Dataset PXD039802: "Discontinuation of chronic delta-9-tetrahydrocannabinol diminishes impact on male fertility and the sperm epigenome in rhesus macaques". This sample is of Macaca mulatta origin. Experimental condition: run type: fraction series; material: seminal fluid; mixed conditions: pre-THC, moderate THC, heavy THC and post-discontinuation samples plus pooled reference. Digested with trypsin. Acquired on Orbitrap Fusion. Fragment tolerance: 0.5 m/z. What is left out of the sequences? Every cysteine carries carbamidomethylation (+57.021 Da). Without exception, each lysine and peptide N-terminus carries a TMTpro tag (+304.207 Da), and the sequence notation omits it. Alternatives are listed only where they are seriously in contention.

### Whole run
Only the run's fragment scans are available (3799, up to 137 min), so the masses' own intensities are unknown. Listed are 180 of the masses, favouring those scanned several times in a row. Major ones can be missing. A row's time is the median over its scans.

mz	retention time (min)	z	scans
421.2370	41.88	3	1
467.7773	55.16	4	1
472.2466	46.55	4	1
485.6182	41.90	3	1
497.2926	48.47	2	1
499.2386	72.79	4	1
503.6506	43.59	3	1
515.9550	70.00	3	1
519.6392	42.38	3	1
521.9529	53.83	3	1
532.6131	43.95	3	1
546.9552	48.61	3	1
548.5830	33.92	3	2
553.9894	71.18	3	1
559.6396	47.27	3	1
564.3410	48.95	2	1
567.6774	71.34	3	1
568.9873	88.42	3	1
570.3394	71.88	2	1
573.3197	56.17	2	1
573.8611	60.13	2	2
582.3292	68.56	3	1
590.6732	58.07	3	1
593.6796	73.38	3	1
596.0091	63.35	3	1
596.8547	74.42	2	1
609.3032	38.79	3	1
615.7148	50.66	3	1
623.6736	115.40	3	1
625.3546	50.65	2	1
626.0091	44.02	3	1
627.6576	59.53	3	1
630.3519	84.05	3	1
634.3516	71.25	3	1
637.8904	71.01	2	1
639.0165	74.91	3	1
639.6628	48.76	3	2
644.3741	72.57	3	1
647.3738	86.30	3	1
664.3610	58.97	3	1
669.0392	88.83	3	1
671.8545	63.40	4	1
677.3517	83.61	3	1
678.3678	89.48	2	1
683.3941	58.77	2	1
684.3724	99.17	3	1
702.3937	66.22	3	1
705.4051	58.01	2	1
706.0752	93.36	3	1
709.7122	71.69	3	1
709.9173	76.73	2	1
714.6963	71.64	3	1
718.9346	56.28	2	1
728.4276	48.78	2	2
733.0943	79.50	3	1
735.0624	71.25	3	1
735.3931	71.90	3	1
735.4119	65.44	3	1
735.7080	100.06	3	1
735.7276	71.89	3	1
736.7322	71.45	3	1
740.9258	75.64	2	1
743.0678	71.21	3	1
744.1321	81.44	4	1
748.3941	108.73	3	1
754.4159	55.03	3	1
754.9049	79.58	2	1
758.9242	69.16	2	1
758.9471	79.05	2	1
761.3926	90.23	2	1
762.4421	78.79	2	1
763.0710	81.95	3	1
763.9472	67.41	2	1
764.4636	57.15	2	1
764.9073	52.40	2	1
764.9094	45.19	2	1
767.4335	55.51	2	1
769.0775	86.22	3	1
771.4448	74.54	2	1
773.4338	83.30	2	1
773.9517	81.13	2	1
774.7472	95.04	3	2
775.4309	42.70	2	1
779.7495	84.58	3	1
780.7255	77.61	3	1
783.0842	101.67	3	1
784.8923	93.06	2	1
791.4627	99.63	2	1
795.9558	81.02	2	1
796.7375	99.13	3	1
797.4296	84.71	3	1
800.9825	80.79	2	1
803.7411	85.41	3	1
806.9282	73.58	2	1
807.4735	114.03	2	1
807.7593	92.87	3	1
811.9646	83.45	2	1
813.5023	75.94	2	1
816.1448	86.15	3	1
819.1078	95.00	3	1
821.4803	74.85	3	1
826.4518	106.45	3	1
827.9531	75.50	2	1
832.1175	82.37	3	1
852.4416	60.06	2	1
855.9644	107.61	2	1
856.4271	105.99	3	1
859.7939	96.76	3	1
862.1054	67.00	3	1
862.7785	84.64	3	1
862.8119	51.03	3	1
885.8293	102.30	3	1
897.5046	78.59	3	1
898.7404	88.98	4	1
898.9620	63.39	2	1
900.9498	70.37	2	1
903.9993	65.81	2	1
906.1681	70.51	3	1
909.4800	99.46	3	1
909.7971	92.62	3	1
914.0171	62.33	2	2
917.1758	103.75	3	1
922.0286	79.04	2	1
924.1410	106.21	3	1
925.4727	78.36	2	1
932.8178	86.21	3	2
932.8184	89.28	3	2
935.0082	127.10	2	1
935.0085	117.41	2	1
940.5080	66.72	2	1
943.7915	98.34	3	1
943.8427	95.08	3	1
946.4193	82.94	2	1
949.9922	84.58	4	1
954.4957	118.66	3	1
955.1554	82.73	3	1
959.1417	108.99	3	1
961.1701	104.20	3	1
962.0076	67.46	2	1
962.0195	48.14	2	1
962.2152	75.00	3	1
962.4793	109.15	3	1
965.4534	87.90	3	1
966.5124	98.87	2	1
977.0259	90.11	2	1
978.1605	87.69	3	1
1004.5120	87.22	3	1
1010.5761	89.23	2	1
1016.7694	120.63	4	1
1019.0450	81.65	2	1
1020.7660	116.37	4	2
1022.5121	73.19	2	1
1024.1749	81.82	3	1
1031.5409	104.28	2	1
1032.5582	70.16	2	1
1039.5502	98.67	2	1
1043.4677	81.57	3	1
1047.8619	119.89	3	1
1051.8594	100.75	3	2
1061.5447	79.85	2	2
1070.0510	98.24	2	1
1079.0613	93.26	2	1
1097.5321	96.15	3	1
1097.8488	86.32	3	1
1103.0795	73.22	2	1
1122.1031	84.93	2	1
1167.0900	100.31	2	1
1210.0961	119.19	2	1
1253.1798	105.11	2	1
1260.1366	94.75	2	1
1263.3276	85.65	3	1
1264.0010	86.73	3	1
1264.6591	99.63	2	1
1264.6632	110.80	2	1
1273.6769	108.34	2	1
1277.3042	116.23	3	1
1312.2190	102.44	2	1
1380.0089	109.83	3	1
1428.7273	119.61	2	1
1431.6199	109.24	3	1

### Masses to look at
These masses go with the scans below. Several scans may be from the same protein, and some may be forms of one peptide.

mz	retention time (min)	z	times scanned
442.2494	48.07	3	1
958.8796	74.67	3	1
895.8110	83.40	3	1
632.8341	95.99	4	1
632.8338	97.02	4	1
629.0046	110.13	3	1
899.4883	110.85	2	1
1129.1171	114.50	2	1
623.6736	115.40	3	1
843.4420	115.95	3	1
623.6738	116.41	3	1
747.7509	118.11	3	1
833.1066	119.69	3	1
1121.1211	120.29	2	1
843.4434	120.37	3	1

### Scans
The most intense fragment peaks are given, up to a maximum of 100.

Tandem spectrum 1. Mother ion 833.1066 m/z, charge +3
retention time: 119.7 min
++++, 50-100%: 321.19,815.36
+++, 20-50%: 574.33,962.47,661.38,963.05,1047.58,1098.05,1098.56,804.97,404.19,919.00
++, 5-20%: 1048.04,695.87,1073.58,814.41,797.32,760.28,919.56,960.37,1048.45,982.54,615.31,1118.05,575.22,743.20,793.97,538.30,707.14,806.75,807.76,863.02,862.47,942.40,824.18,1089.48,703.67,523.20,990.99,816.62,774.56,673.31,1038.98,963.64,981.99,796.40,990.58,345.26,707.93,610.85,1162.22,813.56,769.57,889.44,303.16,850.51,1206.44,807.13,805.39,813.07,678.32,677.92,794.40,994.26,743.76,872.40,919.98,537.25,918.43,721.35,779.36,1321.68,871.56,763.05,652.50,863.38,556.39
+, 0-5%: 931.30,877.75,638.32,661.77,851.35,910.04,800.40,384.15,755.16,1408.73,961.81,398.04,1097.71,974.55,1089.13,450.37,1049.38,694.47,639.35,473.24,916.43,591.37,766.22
Candidates, best first:
  QLGIEEVFTSEADLSGITGAR, almost certain
Protein: Serpin domain-containing protein (EGK_18506, A0A5K1UMZ5)
Marked peaks: 303.16 is y3 | 404.19 is y4 | 574.33 is y6 | 575.22 is y6 isotope | 661.38 is y7 | 695.87 is b10-18^2+ | 760.28 is b11-18^2+ | 774.56 is y8 | 804.97 is b12^2+ | 862.47 is b13^2+ | 872.40 is y9-17 | 889.44 is y9 | 919.00 is b14^2+ | 960.37 is y10 | 962.47 is b15^2+ | 974.55 is b6 | 990.99 is b16^2+ | 1047.58 is b17^2+ | 1073.58 is b7 | 1089.48 is y11 | 1098.05 is b18^2+ | 1118.05 is b19-18^2+ or b19-17^2+ | 1321.68 is b9 | 1408.73 is b10

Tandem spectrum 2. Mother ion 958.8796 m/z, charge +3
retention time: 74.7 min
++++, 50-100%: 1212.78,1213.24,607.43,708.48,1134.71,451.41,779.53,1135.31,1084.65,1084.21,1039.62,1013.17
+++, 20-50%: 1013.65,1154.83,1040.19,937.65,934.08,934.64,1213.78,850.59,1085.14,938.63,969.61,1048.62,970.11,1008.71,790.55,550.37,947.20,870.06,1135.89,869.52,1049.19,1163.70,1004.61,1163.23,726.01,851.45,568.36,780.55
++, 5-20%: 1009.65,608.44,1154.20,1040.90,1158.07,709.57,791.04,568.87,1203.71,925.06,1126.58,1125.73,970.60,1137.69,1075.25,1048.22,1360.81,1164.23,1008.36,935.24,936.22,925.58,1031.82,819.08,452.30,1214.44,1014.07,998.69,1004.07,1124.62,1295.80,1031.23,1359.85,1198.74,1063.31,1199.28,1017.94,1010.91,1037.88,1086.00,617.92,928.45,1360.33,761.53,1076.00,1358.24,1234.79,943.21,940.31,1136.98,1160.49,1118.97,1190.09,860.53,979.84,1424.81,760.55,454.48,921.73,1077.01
Candidates, best first:
  KAVLDVSEEGTEASAATGVK, almost certain
Protein: Serpin domain-containing protein (EGK_18506, A0A5K1UMZ5)
Marked peaks: 451.41 is y1 | 452.30 is y1 isotope | 454.48 is b3^2+ | 550.37 is y2 | 568.36 is b5^2+ | 607.43 is y3 | 608.44 is y3 isotope | 617.92 is b6^2+ | 708.48 is y4 | 726.01 is b8^2+ | 761.53 is y5-18 | 779.53 is y5 | 790.55 is b9^2+ or b2-18 | 819.08 is b10^2+ | 850.59 is y6 | 851.45 is y6 isotope | 860.53 is b11-18^2+ | 869.52 is b11^2+ | 925.06 is b12-18^2+ | 928.45 is y16^2+ | 934.08 is b12^2+ | 937.65 is y7 | 938.63 is y7 isotope | 969.61 is b13^2+ | 1008.71 is y8 | 1009.65 is y8 isotope | 1013.17 is b14^2+ | 1039.62 is b15-18^2+ | 1048.62 is b15^2+ | 1075.25 is b16-18^2+ | 1084.21 is b16^2+ | 1134.71 is b17^2+ | 1137.69 is y9 | 1163.23 is b18^2+ | 1203.71 is b19-18^2+ | 1212.78 is b19^2+ | 1234.79 is b6 | 1295.80 is y11 | 1424.81 is y12

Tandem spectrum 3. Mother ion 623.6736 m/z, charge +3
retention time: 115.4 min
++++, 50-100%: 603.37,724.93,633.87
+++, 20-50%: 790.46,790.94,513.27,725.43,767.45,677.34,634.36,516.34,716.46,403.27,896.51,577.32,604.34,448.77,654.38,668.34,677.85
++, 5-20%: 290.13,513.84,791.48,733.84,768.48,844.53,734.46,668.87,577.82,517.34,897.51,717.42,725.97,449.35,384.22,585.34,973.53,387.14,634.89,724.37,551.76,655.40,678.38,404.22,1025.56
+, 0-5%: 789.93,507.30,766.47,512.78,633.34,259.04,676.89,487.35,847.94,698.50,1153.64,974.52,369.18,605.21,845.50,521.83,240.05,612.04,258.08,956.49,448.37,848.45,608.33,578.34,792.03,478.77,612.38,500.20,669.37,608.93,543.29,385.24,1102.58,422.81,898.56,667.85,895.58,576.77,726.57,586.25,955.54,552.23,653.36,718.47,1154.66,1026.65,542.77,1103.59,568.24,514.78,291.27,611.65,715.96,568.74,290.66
Candidates, best first:
  AMFIEEQLSLLDR, almost certain
Protein: Serpin domain-containing protein (EGK_18506, A0A5K1UMZ5)
Marked peaks: 290.13 is y2 | 403.27 is y3 | 404.22 is y3 isotope | 448.77 is b5^2+ | 487.35 is y8^2+ | 507.30 is b2 | 513.27 is b6^2+ | 516.34 is y4 | 517.34 is y4 isotope | 551.76 is y9^2+ | 577.32 is b7^2+ | 585.34 is y5-18 | 586.25 is y5-18 isotope | 603.37 is y5 | 604.34 is y5 isotope | 608.33 is y10^2+ | 633.87 is b8^2+ | 654.38 is b3 | 655.40 is b3 isotope | 668.34 is b9-18^2+ | 677.34 is b9^2+ | 716.46 is y6 | 717.42 is y6 isotope | 724.93 is b10-18^2+ | 733.84 is b10^2+ | 767.45 is b4 | 768.48 is b4 isotope | 790.46 is b11^2+ | 844.53 is y7 | 845.50 is y7 isotope | 847.94 is b12^2+ | 896.51 is b5 | 897.51 is b5 isotope | 956.49 is y8-17 | 973.53 is y8 | 974.52 is y8 isotope | 1025.56 is b6 | 1026.65 is b6 isotope | 1102.58 is y9 | 1103.59 is y9 isotope | 1153.64 is b7 | 1154.66 is b7 isotope

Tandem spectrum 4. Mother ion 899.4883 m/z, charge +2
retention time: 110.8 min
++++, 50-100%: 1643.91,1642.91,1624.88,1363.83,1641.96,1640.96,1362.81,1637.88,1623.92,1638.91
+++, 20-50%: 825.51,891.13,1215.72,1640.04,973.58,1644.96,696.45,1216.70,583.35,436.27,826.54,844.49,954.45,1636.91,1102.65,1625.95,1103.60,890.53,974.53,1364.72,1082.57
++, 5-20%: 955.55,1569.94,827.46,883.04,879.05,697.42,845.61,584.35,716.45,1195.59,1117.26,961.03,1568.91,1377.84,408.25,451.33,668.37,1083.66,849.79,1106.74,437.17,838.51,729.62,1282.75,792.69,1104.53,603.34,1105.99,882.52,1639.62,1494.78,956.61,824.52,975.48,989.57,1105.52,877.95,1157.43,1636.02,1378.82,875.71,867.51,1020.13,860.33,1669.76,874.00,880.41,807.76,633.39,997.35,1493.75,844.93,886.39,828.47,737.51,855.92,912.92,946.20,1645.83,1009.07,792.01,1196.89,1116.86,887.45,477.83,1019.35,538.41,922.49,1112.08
Against scan 3, the neutral mass is about 71.04 Da lighter. Shared peaks include that scan's y5, y6, y7, y8 and y9. Shifted by that mass: that scan's b2 to 436.27 (b1 here), b3 to 583.35 (b2 here), b4 to 696.45 (b3 here), b5 to 825.51 (b4 here), b6 to 954.45 (b5 here).
Candidates, best first:
  MFIEEQLSLLDR, almost certain
Protein: Serpin domain-containing protein (EGK_18506, A0A5K1UMZ5)
Marked peaks: 408.25 is a1 | 436.27 is b1 | 437.17 is b1 isotope | 583.35 is b2 | 584.35 is b2 isotope | 603.34 is y5 | 668.37 is a3 | 696.45 is b3 | 697.42 is b3 isotope | 716.45 is y6 | 825.51 is b4 | 844.49 is y7 | 890.53 is precursor-18^2+ | 954.45 is b5 | 973.58 is y8 | 974.53 is y8 isotope | 1082.57 is b6 | 1083.66 is b6 isotope | 1102.65 is y9 | 1195.59 is b7 | 1215.72 is y10 | 1216.70 is y10 isotope | 1282.75 is b8 | 1362.81 is y11 | 1377.84 is b9-18 | 1623.92 is b11

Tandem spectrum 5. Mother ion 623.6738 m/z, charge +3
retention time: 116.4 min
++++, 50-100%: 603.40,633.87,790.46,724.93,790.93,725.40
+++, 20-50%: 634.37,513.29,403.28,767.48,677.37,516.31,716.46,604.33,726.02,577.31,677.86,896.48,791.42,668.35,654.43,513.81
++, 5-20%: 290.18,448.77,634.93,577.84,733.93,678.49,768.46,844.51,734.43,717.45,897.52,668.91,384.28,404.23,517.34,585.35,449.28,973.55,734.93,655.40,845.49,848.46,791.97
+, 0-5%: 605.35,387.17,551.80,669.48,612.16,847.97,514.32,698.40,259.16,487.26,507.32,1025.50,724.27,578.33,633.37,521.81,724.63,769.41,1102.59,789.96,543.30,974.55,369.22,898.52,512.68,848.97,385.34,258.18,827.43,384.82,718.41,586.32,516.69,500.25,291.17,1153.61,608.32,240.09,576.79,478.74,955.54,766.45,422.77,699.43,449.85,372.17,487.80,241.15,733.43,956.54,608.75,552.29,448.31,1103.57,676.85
Same precursor as scan 3. Recurring here: scan 3's y5, y6, y7, y8, y8^2+, y9, y9^2+ and y10^2+.
Candidates, best first:
  AMFIEEQLSLLDR, almost certain
Protein: Serpin domain-containing protein (EGK_18506, A0A5K1UMZ5)
Marked peaks: 290.18 is y2 | 384.28 is b4^2+ | 403.28 is y3 | 404.23 is y3 isotope | 448.77 is b5^2+ | 487.26 is y8^2+ | 507.32 is b2 | 513.29 is b6^2+ | 516.31 is y4 | 551.80 is y9^2+ | 577.31 is b7^2+ | 585.35 is y5-18 | 603.40 is y5 | 604.33 is y5 isotope | 608.32 is y10^2+ | 633.87 is b8^2+ | 654.43 is b3 | 655.40 is b3 isotope | 668.35 is b9-18^2+ | 677.37 is b9^2+ | 698.40 is y6-18 | 699.43 is y6-18 isotope | 716.46 is y6 | 717.45 is y6 isotope | 724.93 is b10-18^2+ | 733.93 is b10^2+ | 767.48 is b4 | 768.46 is b4 isotope | 790.46 is b11^2+ | 844.51 is y7 | 845.49 is y7 isotope | 847.97 is b12^2+ | 896.48 is b5 | 897.52 is b5 isotope | 973.55 is y8 | 974.55 is y8 isotope | 1025.50 is b6 | 1102.59 is y9 | 1103.57 is y9 isotope | 1153.61 is b7

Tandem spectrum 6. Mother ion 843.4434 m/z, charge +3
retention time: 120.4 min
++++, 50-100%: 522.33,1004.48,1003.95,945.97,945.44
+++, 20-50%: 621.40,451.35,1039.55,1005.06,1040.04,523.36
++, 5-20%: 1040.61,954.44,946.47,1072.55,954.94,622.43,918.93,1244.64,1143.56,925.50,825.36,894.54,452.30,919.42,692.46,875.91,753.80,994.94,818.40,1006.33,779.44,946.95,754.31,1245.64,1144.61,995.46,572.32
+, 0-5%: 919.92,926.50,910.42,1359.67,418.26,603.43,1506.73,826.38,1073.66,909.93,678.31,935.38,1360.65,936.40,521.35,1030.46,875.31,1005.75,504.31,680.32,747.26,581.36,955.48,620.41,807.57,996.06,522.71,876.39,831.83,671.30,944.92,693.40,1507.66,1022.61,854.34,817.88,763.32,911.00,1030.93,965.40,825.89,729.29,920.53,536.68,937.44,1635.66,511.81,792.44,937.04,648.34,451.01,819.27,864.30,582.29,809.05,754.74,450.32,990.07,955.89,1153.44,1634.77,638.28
Candidates, best first:
  LYGSEAFATDFQDSAVAK, almost certain
Protein: Serpin domain-containing protein (EGK_18506, A0A5K1UMZ5)
Marked peaks: 418.26 is b1 | 451.35 is y1 | 452.30 is y1 isotope | 504.31 is y2-18 | 511.81 is y7^2+ | 522.33 is y2 | 581.36 is b2 | 603.43 is y3-18 | 620.41 is b3-18 | 621.40 is y3 | 622.43 is y3 isotope | 638.28 is b3 | 680.32 is b10^2+ | 692.46 is y4 | 779.44 is y5 | 817.88 is b12^2+ | 894.54 is y6 | 918.93 is b14^2+ | 925.50 is b6 | 926.50 is b6 isotope | 945.97 is y15^2+ | 954.44 is b15^2+ | 1004.48 is b16^2+ | 1022.61 is y7 | 1039.55 is b17^2+ | 1072.55 is b7 | 1073.66 is b7 isotope | 1143.56 is b8 | 1144.61 is b8 isotope | 1244.64 is b9 | 1245.64 is b9 isotope | 1359.67 is b10 | 1360.65 is b10 isotope | 1506.73 is b11 | 1507.66 is b11 isotope | 1634.77 is b12

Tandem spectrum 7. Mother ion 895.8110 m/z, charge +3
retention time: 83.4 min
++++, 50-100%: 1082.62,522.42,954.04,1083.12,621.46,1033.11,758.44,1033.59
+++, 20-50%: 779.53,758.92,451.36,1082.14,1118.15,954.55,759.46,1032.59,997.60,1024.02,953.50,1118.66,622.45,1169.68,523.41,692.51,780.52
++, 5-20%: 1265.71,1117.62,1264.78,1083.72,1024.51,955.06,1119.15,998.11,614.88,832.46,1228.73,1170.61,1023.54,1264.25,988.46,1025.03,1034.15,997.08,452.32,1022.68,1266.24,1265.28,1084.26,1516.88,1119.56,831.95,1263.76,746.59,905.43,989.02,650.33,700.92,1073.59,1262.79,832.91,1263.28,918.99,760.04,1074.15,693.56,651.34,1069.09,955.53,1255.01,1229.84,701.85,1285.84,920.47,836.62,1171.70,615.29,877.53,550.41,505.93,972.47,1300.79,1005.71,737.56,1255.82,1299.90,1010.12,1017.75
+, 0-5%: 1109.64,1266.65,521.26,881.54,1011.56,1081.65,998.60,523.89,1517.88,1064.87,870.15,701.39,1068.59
Candidates, best first:
  RLYGSEAFATDFQDSAVAK via the M+1 peak, highly likely
Protein: Serpin domain-containing protein (EGK_18506, A0A5K1UMZ5)
Marked peaks: 451.36 is y1 | 452.32 is y1 isotope | 505.93 is b6^2+ | 522.42 is y2 | 523.41 is y2 isotope | 614.88 is b8^2+ | 621.46 is y3 | 622.45 is y3 isotope | 650.33 is b9^2+ | 692.51 is y4 | 700.92 is b10^2+ | 737.56 is b3 | 758.44 is b11^2+ | 779.53 is y5 | 780.52 is y5 isotope | 831.95 is b12^2+ | 877.53 is y6-17 | 881.54 is b5 | 953.50 is b14^2+ | 997.08 is b15^2+ | 1022.68 is y7 | 1023.54 is b16-18^2+ | 1032.59 is b16^2+ | 1081.65 is b7 | 1082.14 is b17^2+ | 1117.62 is b18^2+ | 1169.68 is y8 | 1170.61 is y8 isotope | 1228.73 is b8 | 1229.84 is b8 isotope

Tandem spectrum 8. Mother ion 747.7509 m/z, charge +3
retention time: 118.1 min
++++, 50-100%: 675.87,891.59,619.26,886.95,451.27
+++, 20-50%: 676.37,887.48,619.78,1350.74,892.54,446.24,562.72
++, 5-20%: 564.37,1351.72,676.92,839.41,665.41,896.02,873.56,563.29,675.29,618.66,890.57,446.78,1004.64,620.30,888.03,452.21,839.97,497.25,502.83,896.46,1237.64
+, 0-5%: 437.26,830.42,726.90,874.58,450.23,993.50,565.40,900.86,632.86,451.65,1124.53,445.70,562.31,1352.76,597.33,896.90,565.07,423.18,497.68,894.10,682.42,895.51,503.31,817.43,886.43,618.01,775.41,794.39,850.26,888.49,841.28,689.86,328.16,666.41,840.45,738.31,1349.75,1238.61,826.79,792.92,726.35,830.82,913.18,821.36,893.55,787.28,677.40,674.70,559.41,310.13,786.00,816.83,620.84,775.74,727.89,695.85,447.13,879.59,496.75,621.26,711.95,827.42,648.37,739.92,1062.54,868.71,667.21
Candidates, best first:
  MEEVEAMLLPETLK, almost certain
Protein: Serpin domain-containing protein (EGK_18506, A0A5K1UMZ5)
Marked peaks: 446.24 is y5^2+ | 451.27 is y1 | 502.83 is y6^2+ | 562.72 is b7^2+ | 564.37 is y2 | 619.26 is b8^2+ | 665.41 is y3 | 666.41 is y3 isotope | 675.87 is b9^2+ | 839.41 is b12^2+ or y12^2+ | 873.56 is y5-18 | 886.95 is b13-18^2+ | 891.59 is y5 | 892.54 is y5 isotope | 896.02 is b13^2+ | 993.50 is b6 | 1004.64 is y6 | 1124.53 is b7 | 1237.64 is b8 | 1238.61 is b8 isotope | 1350.74 is b9 | 1351.72 is b9 isotope

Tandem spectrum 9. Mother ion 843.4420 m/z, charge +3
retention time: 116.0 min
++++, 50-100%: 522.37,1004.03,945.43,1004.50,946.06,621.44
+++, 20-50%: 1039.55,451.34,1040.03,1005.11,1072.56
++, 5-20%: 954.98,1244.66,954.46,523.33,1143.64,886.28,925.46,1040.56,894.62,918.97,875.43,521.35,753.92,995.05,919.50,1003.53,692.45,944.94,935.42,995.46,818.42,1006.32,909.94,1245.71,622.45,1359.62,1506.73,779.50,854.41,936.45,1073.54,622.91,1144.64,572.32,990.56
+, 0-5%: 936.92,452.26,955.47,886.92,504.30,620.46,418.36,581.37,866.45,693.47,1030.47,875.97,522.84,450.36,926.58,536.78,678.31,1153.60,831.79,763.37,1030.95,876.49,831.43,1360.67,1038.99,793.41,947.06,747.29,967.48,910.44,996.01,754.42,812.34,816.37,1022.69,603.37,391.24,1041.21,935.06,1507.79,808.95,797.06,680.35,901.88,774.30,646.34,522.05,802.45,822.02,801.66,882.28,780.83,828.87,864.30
The same precursor as scan 6, but 4 min earlier. The peaks in common include scan 6's y1, y2, y3, y4, y5, y6, y7 and y15^2+.
Candidates, best first:
  LYGSEAFATDFQDSAVAK, almost certain
Protein: Serpin domain-containing protein (EGK_18506, A0A5K1UMZ5)
Marked peaks: 418.36 is b1 | 451.34 is y1 | 452.26 is y1 isotope | 522.37 is y2 | 581.37 is b2 | 621.44 is y3 | 622.45 is y3 isotope | 680.35 is b10^2+ | 692.45 is y4 | 753.92 is b11^2+ | 779.50 is y5 | 802.45 is y12^2+ | 854.41 is b5 | 875.43 is b13^2+ | 894.62 is y6 | 918.97 is b14^2+ | 925.46 is b6 | 926.58 is b6 isotope | 945.43 is b15-18^2+ | 946.06 is y15^2+ | 954.46 is b15^2+ | 995.05 is b16-18^2+ | 1004.03 is b16^2+ | 1022.69 is y7 | 1039.55 is b17^2+ | 1072.56 is b7 | 1073.54 is b7 isotope | 1143.64 is b8 | 1144.64 is b8 isotope | 1244.66 is b9 | 1245.71 is b9 isotope | 1359.62 is b10 | 1360.67 is b10 isotope | 1506.73 is b11 | 1507.79 is b11 isotope

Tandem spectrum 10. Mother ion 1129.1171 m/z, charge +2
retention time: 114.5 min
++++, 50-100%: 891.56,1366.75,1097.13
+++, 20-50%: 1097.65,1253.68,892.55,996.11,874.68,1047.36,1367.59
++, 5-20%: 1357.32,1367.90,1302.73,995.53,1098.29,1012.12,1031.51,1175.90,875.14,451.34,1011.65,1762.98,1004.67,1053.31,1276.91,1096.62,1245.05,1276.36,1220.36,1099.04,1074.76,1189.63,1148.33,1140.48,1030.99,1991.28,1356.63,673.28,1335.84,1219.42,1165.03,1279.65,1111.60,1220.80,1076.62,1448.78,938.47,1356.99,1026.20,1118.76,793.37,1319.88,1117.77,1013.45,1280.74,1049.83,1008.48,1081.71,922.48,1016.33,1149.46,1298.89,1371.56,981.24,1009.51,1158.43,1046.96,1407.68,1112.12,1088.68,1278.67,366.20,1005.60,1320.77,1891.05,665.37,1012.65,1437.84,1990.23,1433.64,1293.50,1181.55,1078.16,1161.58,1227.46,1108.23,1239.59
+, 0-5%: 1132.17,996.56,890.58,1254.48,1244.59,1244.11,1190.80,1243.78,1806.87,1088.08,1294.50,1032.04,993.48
Compared with scan 8, the neutral mass is about 15.99 Da heavier. The peaks in common include that scan's y1, y3, y5 and y6. Shifted by that mass: that scan's b6 to 1009.51, b7 to 1140.48, b8 to 1253.68, b9 to 1366.75.
Candidates, best first:
  M[Oxidation]EEVEAMLLPETLK, more likely than not
  MEEVEAM[Oxidation]LLPETLK, less likely
Protein: Serpin domain-containing protein (EGK_18506, A0A5K1UMZ5)
Marked peaks (best match): 451.34 is y1 | 665.37 is y3 | 891.56 is y5 | 892.55 is y5 isotope | 938.47 is b5 | 1004.67 is y6 | 1005.60 is y6 isotope | 1009.51 is b6 | 1117.77 is y7 | 1140.48 is b7 | 1253.68 is b8 | 1254.48 is b8 isotope | 1302.73 is y9-17 | 1319.88 is y9 | 1320.77 is y9 isotope | 1366.75 is b9 | 1367.59 is b9 isotope | 1448.78 is y10 | 1806.87 is b13

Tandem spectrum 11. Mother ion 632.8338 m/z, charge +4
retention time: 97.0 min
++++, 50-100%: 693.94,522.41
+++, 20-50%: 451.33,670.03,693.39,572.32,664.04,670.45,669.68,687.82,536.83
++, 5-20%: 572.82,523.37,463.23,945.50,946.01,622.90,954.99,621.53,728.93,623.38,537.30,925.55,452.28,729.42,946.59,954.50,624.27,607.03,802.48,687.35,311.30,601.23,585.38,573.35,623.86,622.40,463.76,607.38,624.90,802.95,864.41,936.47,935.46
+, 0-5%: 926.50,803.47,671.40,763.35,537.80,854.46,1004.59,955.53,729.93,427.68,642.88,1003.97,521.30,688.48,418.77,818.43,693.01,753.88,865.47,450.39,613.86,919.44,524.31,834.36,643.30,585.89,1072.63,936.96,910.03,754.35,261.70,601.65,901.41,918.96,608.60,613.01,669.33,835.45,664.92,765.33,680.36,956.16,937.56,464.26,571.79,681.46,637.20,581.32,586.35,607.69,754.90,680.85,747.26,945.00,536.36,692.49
The same neutral mass as scan 9, at another charge, but 19 min earlier. Recurring here: scan 9's b5, b6, b7, b15^2+, y1, y2, y3 and y12^2+.
Candidates, best first:
  LYGSEAFATDFQDSAVAK, almost certain
Protein: Serpin domain-containing protein (EGK_18506, A0A5K1UMZ5)
Marked peaks: 451.33 is y1 | 452.28 is y1 isotope | 522.41 is y2 | 523.37 is y2 isotope | 572.32 is b8^2+ | 621.53 is y3 | 622.40 is y3 isotope | 622.90 is b9^2+ | 642.88 is y9^2+ | 693.39 is y10^2+ | 728.93 is y11^2+ | 802.48 is y12^2+ | 854.46 is b5 | 925.55 is b6 | 926.50 is b6 isotope | 945.50 is b15-18^2+ | 954.50 is b15^2+ | 1072.63 is b7

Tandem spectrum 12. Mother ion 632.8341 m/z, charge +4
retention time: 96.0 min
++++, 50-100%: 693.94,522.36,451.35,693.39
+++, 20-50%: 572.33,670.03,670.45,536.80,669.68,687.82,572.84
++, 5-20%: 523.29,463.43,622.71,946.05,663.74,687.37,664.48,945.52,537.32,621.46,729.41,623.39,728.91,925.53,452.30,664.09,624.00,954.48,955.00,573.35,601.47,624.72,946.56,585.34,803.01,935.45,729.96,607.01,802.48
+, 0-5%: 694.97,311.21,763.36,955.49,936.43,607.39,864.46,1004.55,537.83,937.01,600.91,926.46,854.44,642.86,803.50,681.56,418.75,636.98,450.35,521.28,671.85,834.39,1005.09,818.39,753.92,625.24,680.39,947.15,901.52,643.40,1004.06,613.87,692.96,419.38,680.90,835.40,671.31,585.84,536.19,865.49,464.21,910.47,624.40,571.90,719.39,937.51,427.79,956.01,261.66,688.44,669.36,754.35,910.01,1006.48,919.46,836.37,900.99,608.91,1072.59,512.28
Same neutral mass as scan 6, in a different charge state, but 24 min earlier. Shared peaks include scan 6's b6, b7, b15^2+, y1, y2, y3 and y15^2+.
Candidates, best first:
  LYGSEAFATDFQDSAVAK, almost certain
Protein: Serpin domain-containing protein (EGK_18506, A0A5K1UMZ5)
Marked peaks: 451.35 is y1 | 452.30 is y1 isotope | 463.43 is b6^2+ | 522.36 is y2 | 523.29 is y2 isotope | 572.33 is b8^2+ | 621.46 is y3 | 622.71 is b9^2+ | 693.39 is y10^2+ | 728.91 is y11^2+ | 854.44 is b5 | 925.53 is b6 | 926.46 is b6 isotope | 945.52 is b15-18^2+ | 946.05 is y15^2+ | 954.48 is b15^2+ | 1072.59 is b7

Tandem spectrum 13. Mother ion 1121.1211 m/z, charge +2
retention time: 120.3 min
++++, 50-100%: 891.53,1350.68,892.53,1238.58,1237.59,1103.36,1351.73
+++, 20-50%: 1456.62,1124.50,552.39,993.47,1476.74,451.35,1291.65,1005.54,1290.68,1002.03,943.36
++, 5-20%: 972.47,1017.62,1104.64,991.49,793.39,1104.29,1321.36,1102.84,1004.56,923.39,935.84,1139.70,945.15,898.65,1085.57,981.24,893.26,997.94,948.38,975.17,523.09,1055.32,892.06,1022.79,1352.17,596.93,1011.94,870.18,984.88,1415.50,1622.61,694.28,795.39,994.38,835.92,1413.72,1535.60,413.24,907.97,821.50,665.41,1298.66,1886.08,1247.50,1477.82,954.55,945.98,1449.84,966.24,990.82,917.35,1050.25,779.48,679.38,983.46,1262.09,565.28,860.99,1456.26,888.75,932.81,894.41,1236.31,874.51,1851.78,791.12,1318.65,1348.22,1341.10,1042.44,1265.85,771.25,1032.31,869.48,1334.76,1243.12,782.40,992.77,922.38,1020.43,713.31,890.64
Same neutral mass as scan 8, at another charge, but 2 min later. Recurring here: that scan's b6, b7, b8, b9, y1, y3, y5 and y6.
Candidates, best first:
  MEEVEAMLLPETLK, almost certain
Protein: Serpin domain-containing protein (EGK_18506, A0A5K1UMZ5)
Marked peaks: 451.35 is y1 | 565.28 is b2 | 665.41 is y3 | 694.28 is b3 | 793.39 is b4 | 874.51 is y5-17 | 891.53 is y5 | 922.38 is b5 | 993.47 is b6 | 994.38 is b6 isotope | 1004.56 is y6 | 1124.50 is b7 | 1237.59 is b8 | 1350.68 is b9 | 1351.73 is b9 isotope

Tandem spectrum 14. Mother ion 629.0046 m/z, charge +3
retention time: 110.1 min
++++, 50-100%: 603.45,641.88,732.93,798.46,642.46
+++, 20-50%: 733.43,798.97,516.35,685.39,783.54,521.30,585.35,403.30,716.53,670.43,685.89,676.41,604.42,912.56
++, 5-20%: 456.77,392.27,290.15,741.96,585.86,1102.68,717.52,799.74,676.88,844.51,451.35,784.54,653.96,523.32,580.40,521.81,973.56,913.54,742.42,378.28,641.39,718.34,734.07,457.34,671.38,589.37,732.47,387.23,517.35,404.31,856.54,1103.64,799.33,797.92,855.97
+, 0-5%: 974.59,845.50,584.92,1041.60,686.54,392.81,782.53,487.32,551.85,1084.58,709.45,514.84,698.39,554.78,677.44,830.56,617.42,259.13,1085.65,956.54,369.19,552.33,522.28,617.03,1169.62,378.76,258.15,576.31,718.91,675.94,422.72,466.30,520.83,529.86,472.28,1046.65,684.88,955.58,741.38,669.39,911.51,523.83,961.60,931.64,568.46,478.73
Against scan 5, the neutral mass is about 15.99 Da heavier. Recurring here: scan 5's y4, y5, y6, y7, y8, y8^2+, y9 and y9^2+. Shifted by that mass, divided by the ion's charge: that scan's b2 to 523.32, b3 to 670.43, b4 to 783.54, b4^2+ to 392.27, b5 to 912.56.
Candidates, best first:
  AM[Oxidation]FIEEQLSLLDR, almost certain
Protein: Serpin domain-containing protein (EGK_18506, A0A5K1UMZ5)
Marked peaks: 290.15 is y2 | 392.27 is b4^2+ | 403.30 is y3 | 404.31 is y3 isotope | 456.77 is b5^2+ | 487.32 is y8^2+ | 516.35 is y4 | 517.35 is y4 isotope | 521.30 is b6^2+ | 523.32 is b2 | 551.85 is y9^2+ | 585.35 is b7^2+ | 603.45 is y5 | 604.42 is y5 isotope | 641.88 is b8^2+ | 642.46 is a3 | 670.43 is b3 | 671.38 is b3 isotope | 676.41 is b9-18^2+ | 685.39 is b9^2+ | 716.53 is y6 | 717.52 is y6 isotope | 732.93 is b10-18^2+ | 741.96 is b10^2+ | 783.54 is b4 | 784.54 is b4 isotope | 798.46 is b11^2+ | 844.51 is y7 | 845.50 is y7 isotope | 912.56 is b5 | 913.54 is b5 isotope | 973.56 is y8 | 974.59 is y8 isotope | 1041.60 is b6 | 1102.68 is y9 | 1103.64 is y9 isotope | 1169.62 is b7

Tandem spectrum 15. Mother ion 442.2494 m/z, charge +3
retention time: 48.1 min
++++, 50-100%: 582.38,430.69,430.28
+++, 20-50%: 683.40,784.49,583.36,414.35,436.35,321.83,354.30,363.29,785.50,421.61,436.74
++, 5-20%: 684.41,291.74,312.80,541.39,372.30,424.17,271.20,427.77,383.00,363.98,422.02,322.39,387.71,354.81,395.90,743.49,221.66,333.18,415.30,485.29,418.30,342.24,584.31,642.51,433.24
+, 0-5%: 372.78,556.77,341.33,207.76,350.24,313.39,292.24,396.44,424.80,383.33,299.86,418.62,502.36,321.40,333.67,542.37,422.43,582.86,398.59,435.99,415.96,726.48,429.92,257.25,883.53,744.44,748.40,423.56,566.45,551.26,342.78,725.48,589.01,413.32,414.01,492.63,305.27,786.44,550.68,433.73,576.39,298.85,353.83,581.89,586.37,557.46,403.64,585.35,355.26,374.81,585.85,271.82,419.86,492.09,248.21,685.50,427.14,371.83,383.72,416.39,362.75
Candidates, best first:
  HVTTPYFR, almost certain
Protein: Serpin domain-containing protein (EGK_18506, A0A5K1UMZ5)
Marked peaks: 271.20 is b2^2+ | 291.74 is y4^2+ | 321.83 is b3^2+ | 342.24 is y5^2+ | 363.29 is b4-18^2+ | 372.30 is b4^2+ | 414.35 is a1 | 436.35 is precursor-18^3+ | 485.29 is y3 | 502.36 is b6^2+ | 541.39 is b2 | 542.37 is b2 isotope | 582.38 is y4 | 642.51 is b3 | 683.40 is y5 | 684.41 is y5 isotope | 743.49 is b4 | 744.44 is b4 isotope | 784.49 is y6 | 785.50 is y6 isotope | 883.53 is y7

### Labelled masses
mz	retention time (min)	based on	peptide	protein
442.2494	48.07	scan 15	HVTTPYFR	Serpin domain-containing protein (A0A5K1UMZ5)
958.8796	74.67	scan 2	KAVLDVSEEGTEASAATGVK	Serpin domain-containing protein (A0A5K1UMZ5)
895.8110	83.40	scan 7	RLYGSEAFATDFQDSAVAK via the M+1 peak	Serpin domain-containing protein (A0A5K1UMZ5)
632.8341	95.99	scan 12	LYGSEAFATDFQDSAVAK	Serpin domain-containing protein (A0A5K1UMZ5)
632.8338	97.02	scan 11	LYGSEAFATDFQDSAVAK	Serpin domain-containing protein (A0A5K1UMZ5)
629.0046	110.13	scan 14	AM[Oxidation]FIEEQLSLLDR	Serpin domain-containing protein (A0A5K1UMZ5)
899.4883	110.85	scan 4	MFIEEQLSLLDR	Serpin domain-containing protein (A0A5K1UMZ5)
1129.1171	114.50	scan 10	M[Oxidation]EEVEAMLLPETLK (site uncertain)	Serpin domain-containing protein (A0A5K1UMZ5)
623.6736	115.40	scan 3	AMFIEEQLSLLDR	Serpin domain-containing protein (A0A5K1UMZ5)
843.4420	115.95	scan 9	LYGSEAFATDFQDSAVAK	Serpin domain-containing protein (A0A5K1UMZ5)
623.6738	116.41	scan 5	AMFIEEQLSLLDR	Serpin domain-containing protein (A0A5K1UMZ5)
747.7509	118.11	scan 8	MEEVEAMLLPETLK	Serpin domain-containing protein (A0A5K1UMZ5)
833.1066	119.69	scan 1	QLGIEEVFTSEADLSGITGAR	Serpin domain-containing protein (A0A5K1UMZ5)
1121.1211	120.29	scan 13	MEEVEAMLLPETLK	Serpin domain-containing protein (A0A5K1UMZ5)
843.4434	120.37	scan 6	LYGSEAFATDFQDSAVAK	Serpin domain-containing protein (A0A5K1UMZ5)

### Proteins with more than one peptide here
- Scans 1, 2, 3, 4, 5, 6, 7, 8, 9, 10, 11, 12, 13, 14 and 15: 8 peptides of Serpin domain-containing protein (EGK_18506, A0A5K1UMZ5). These scans cover residues 165-177, 184-202, 273-280, 309-322, 355-375 and 385-404 of its 448 residues.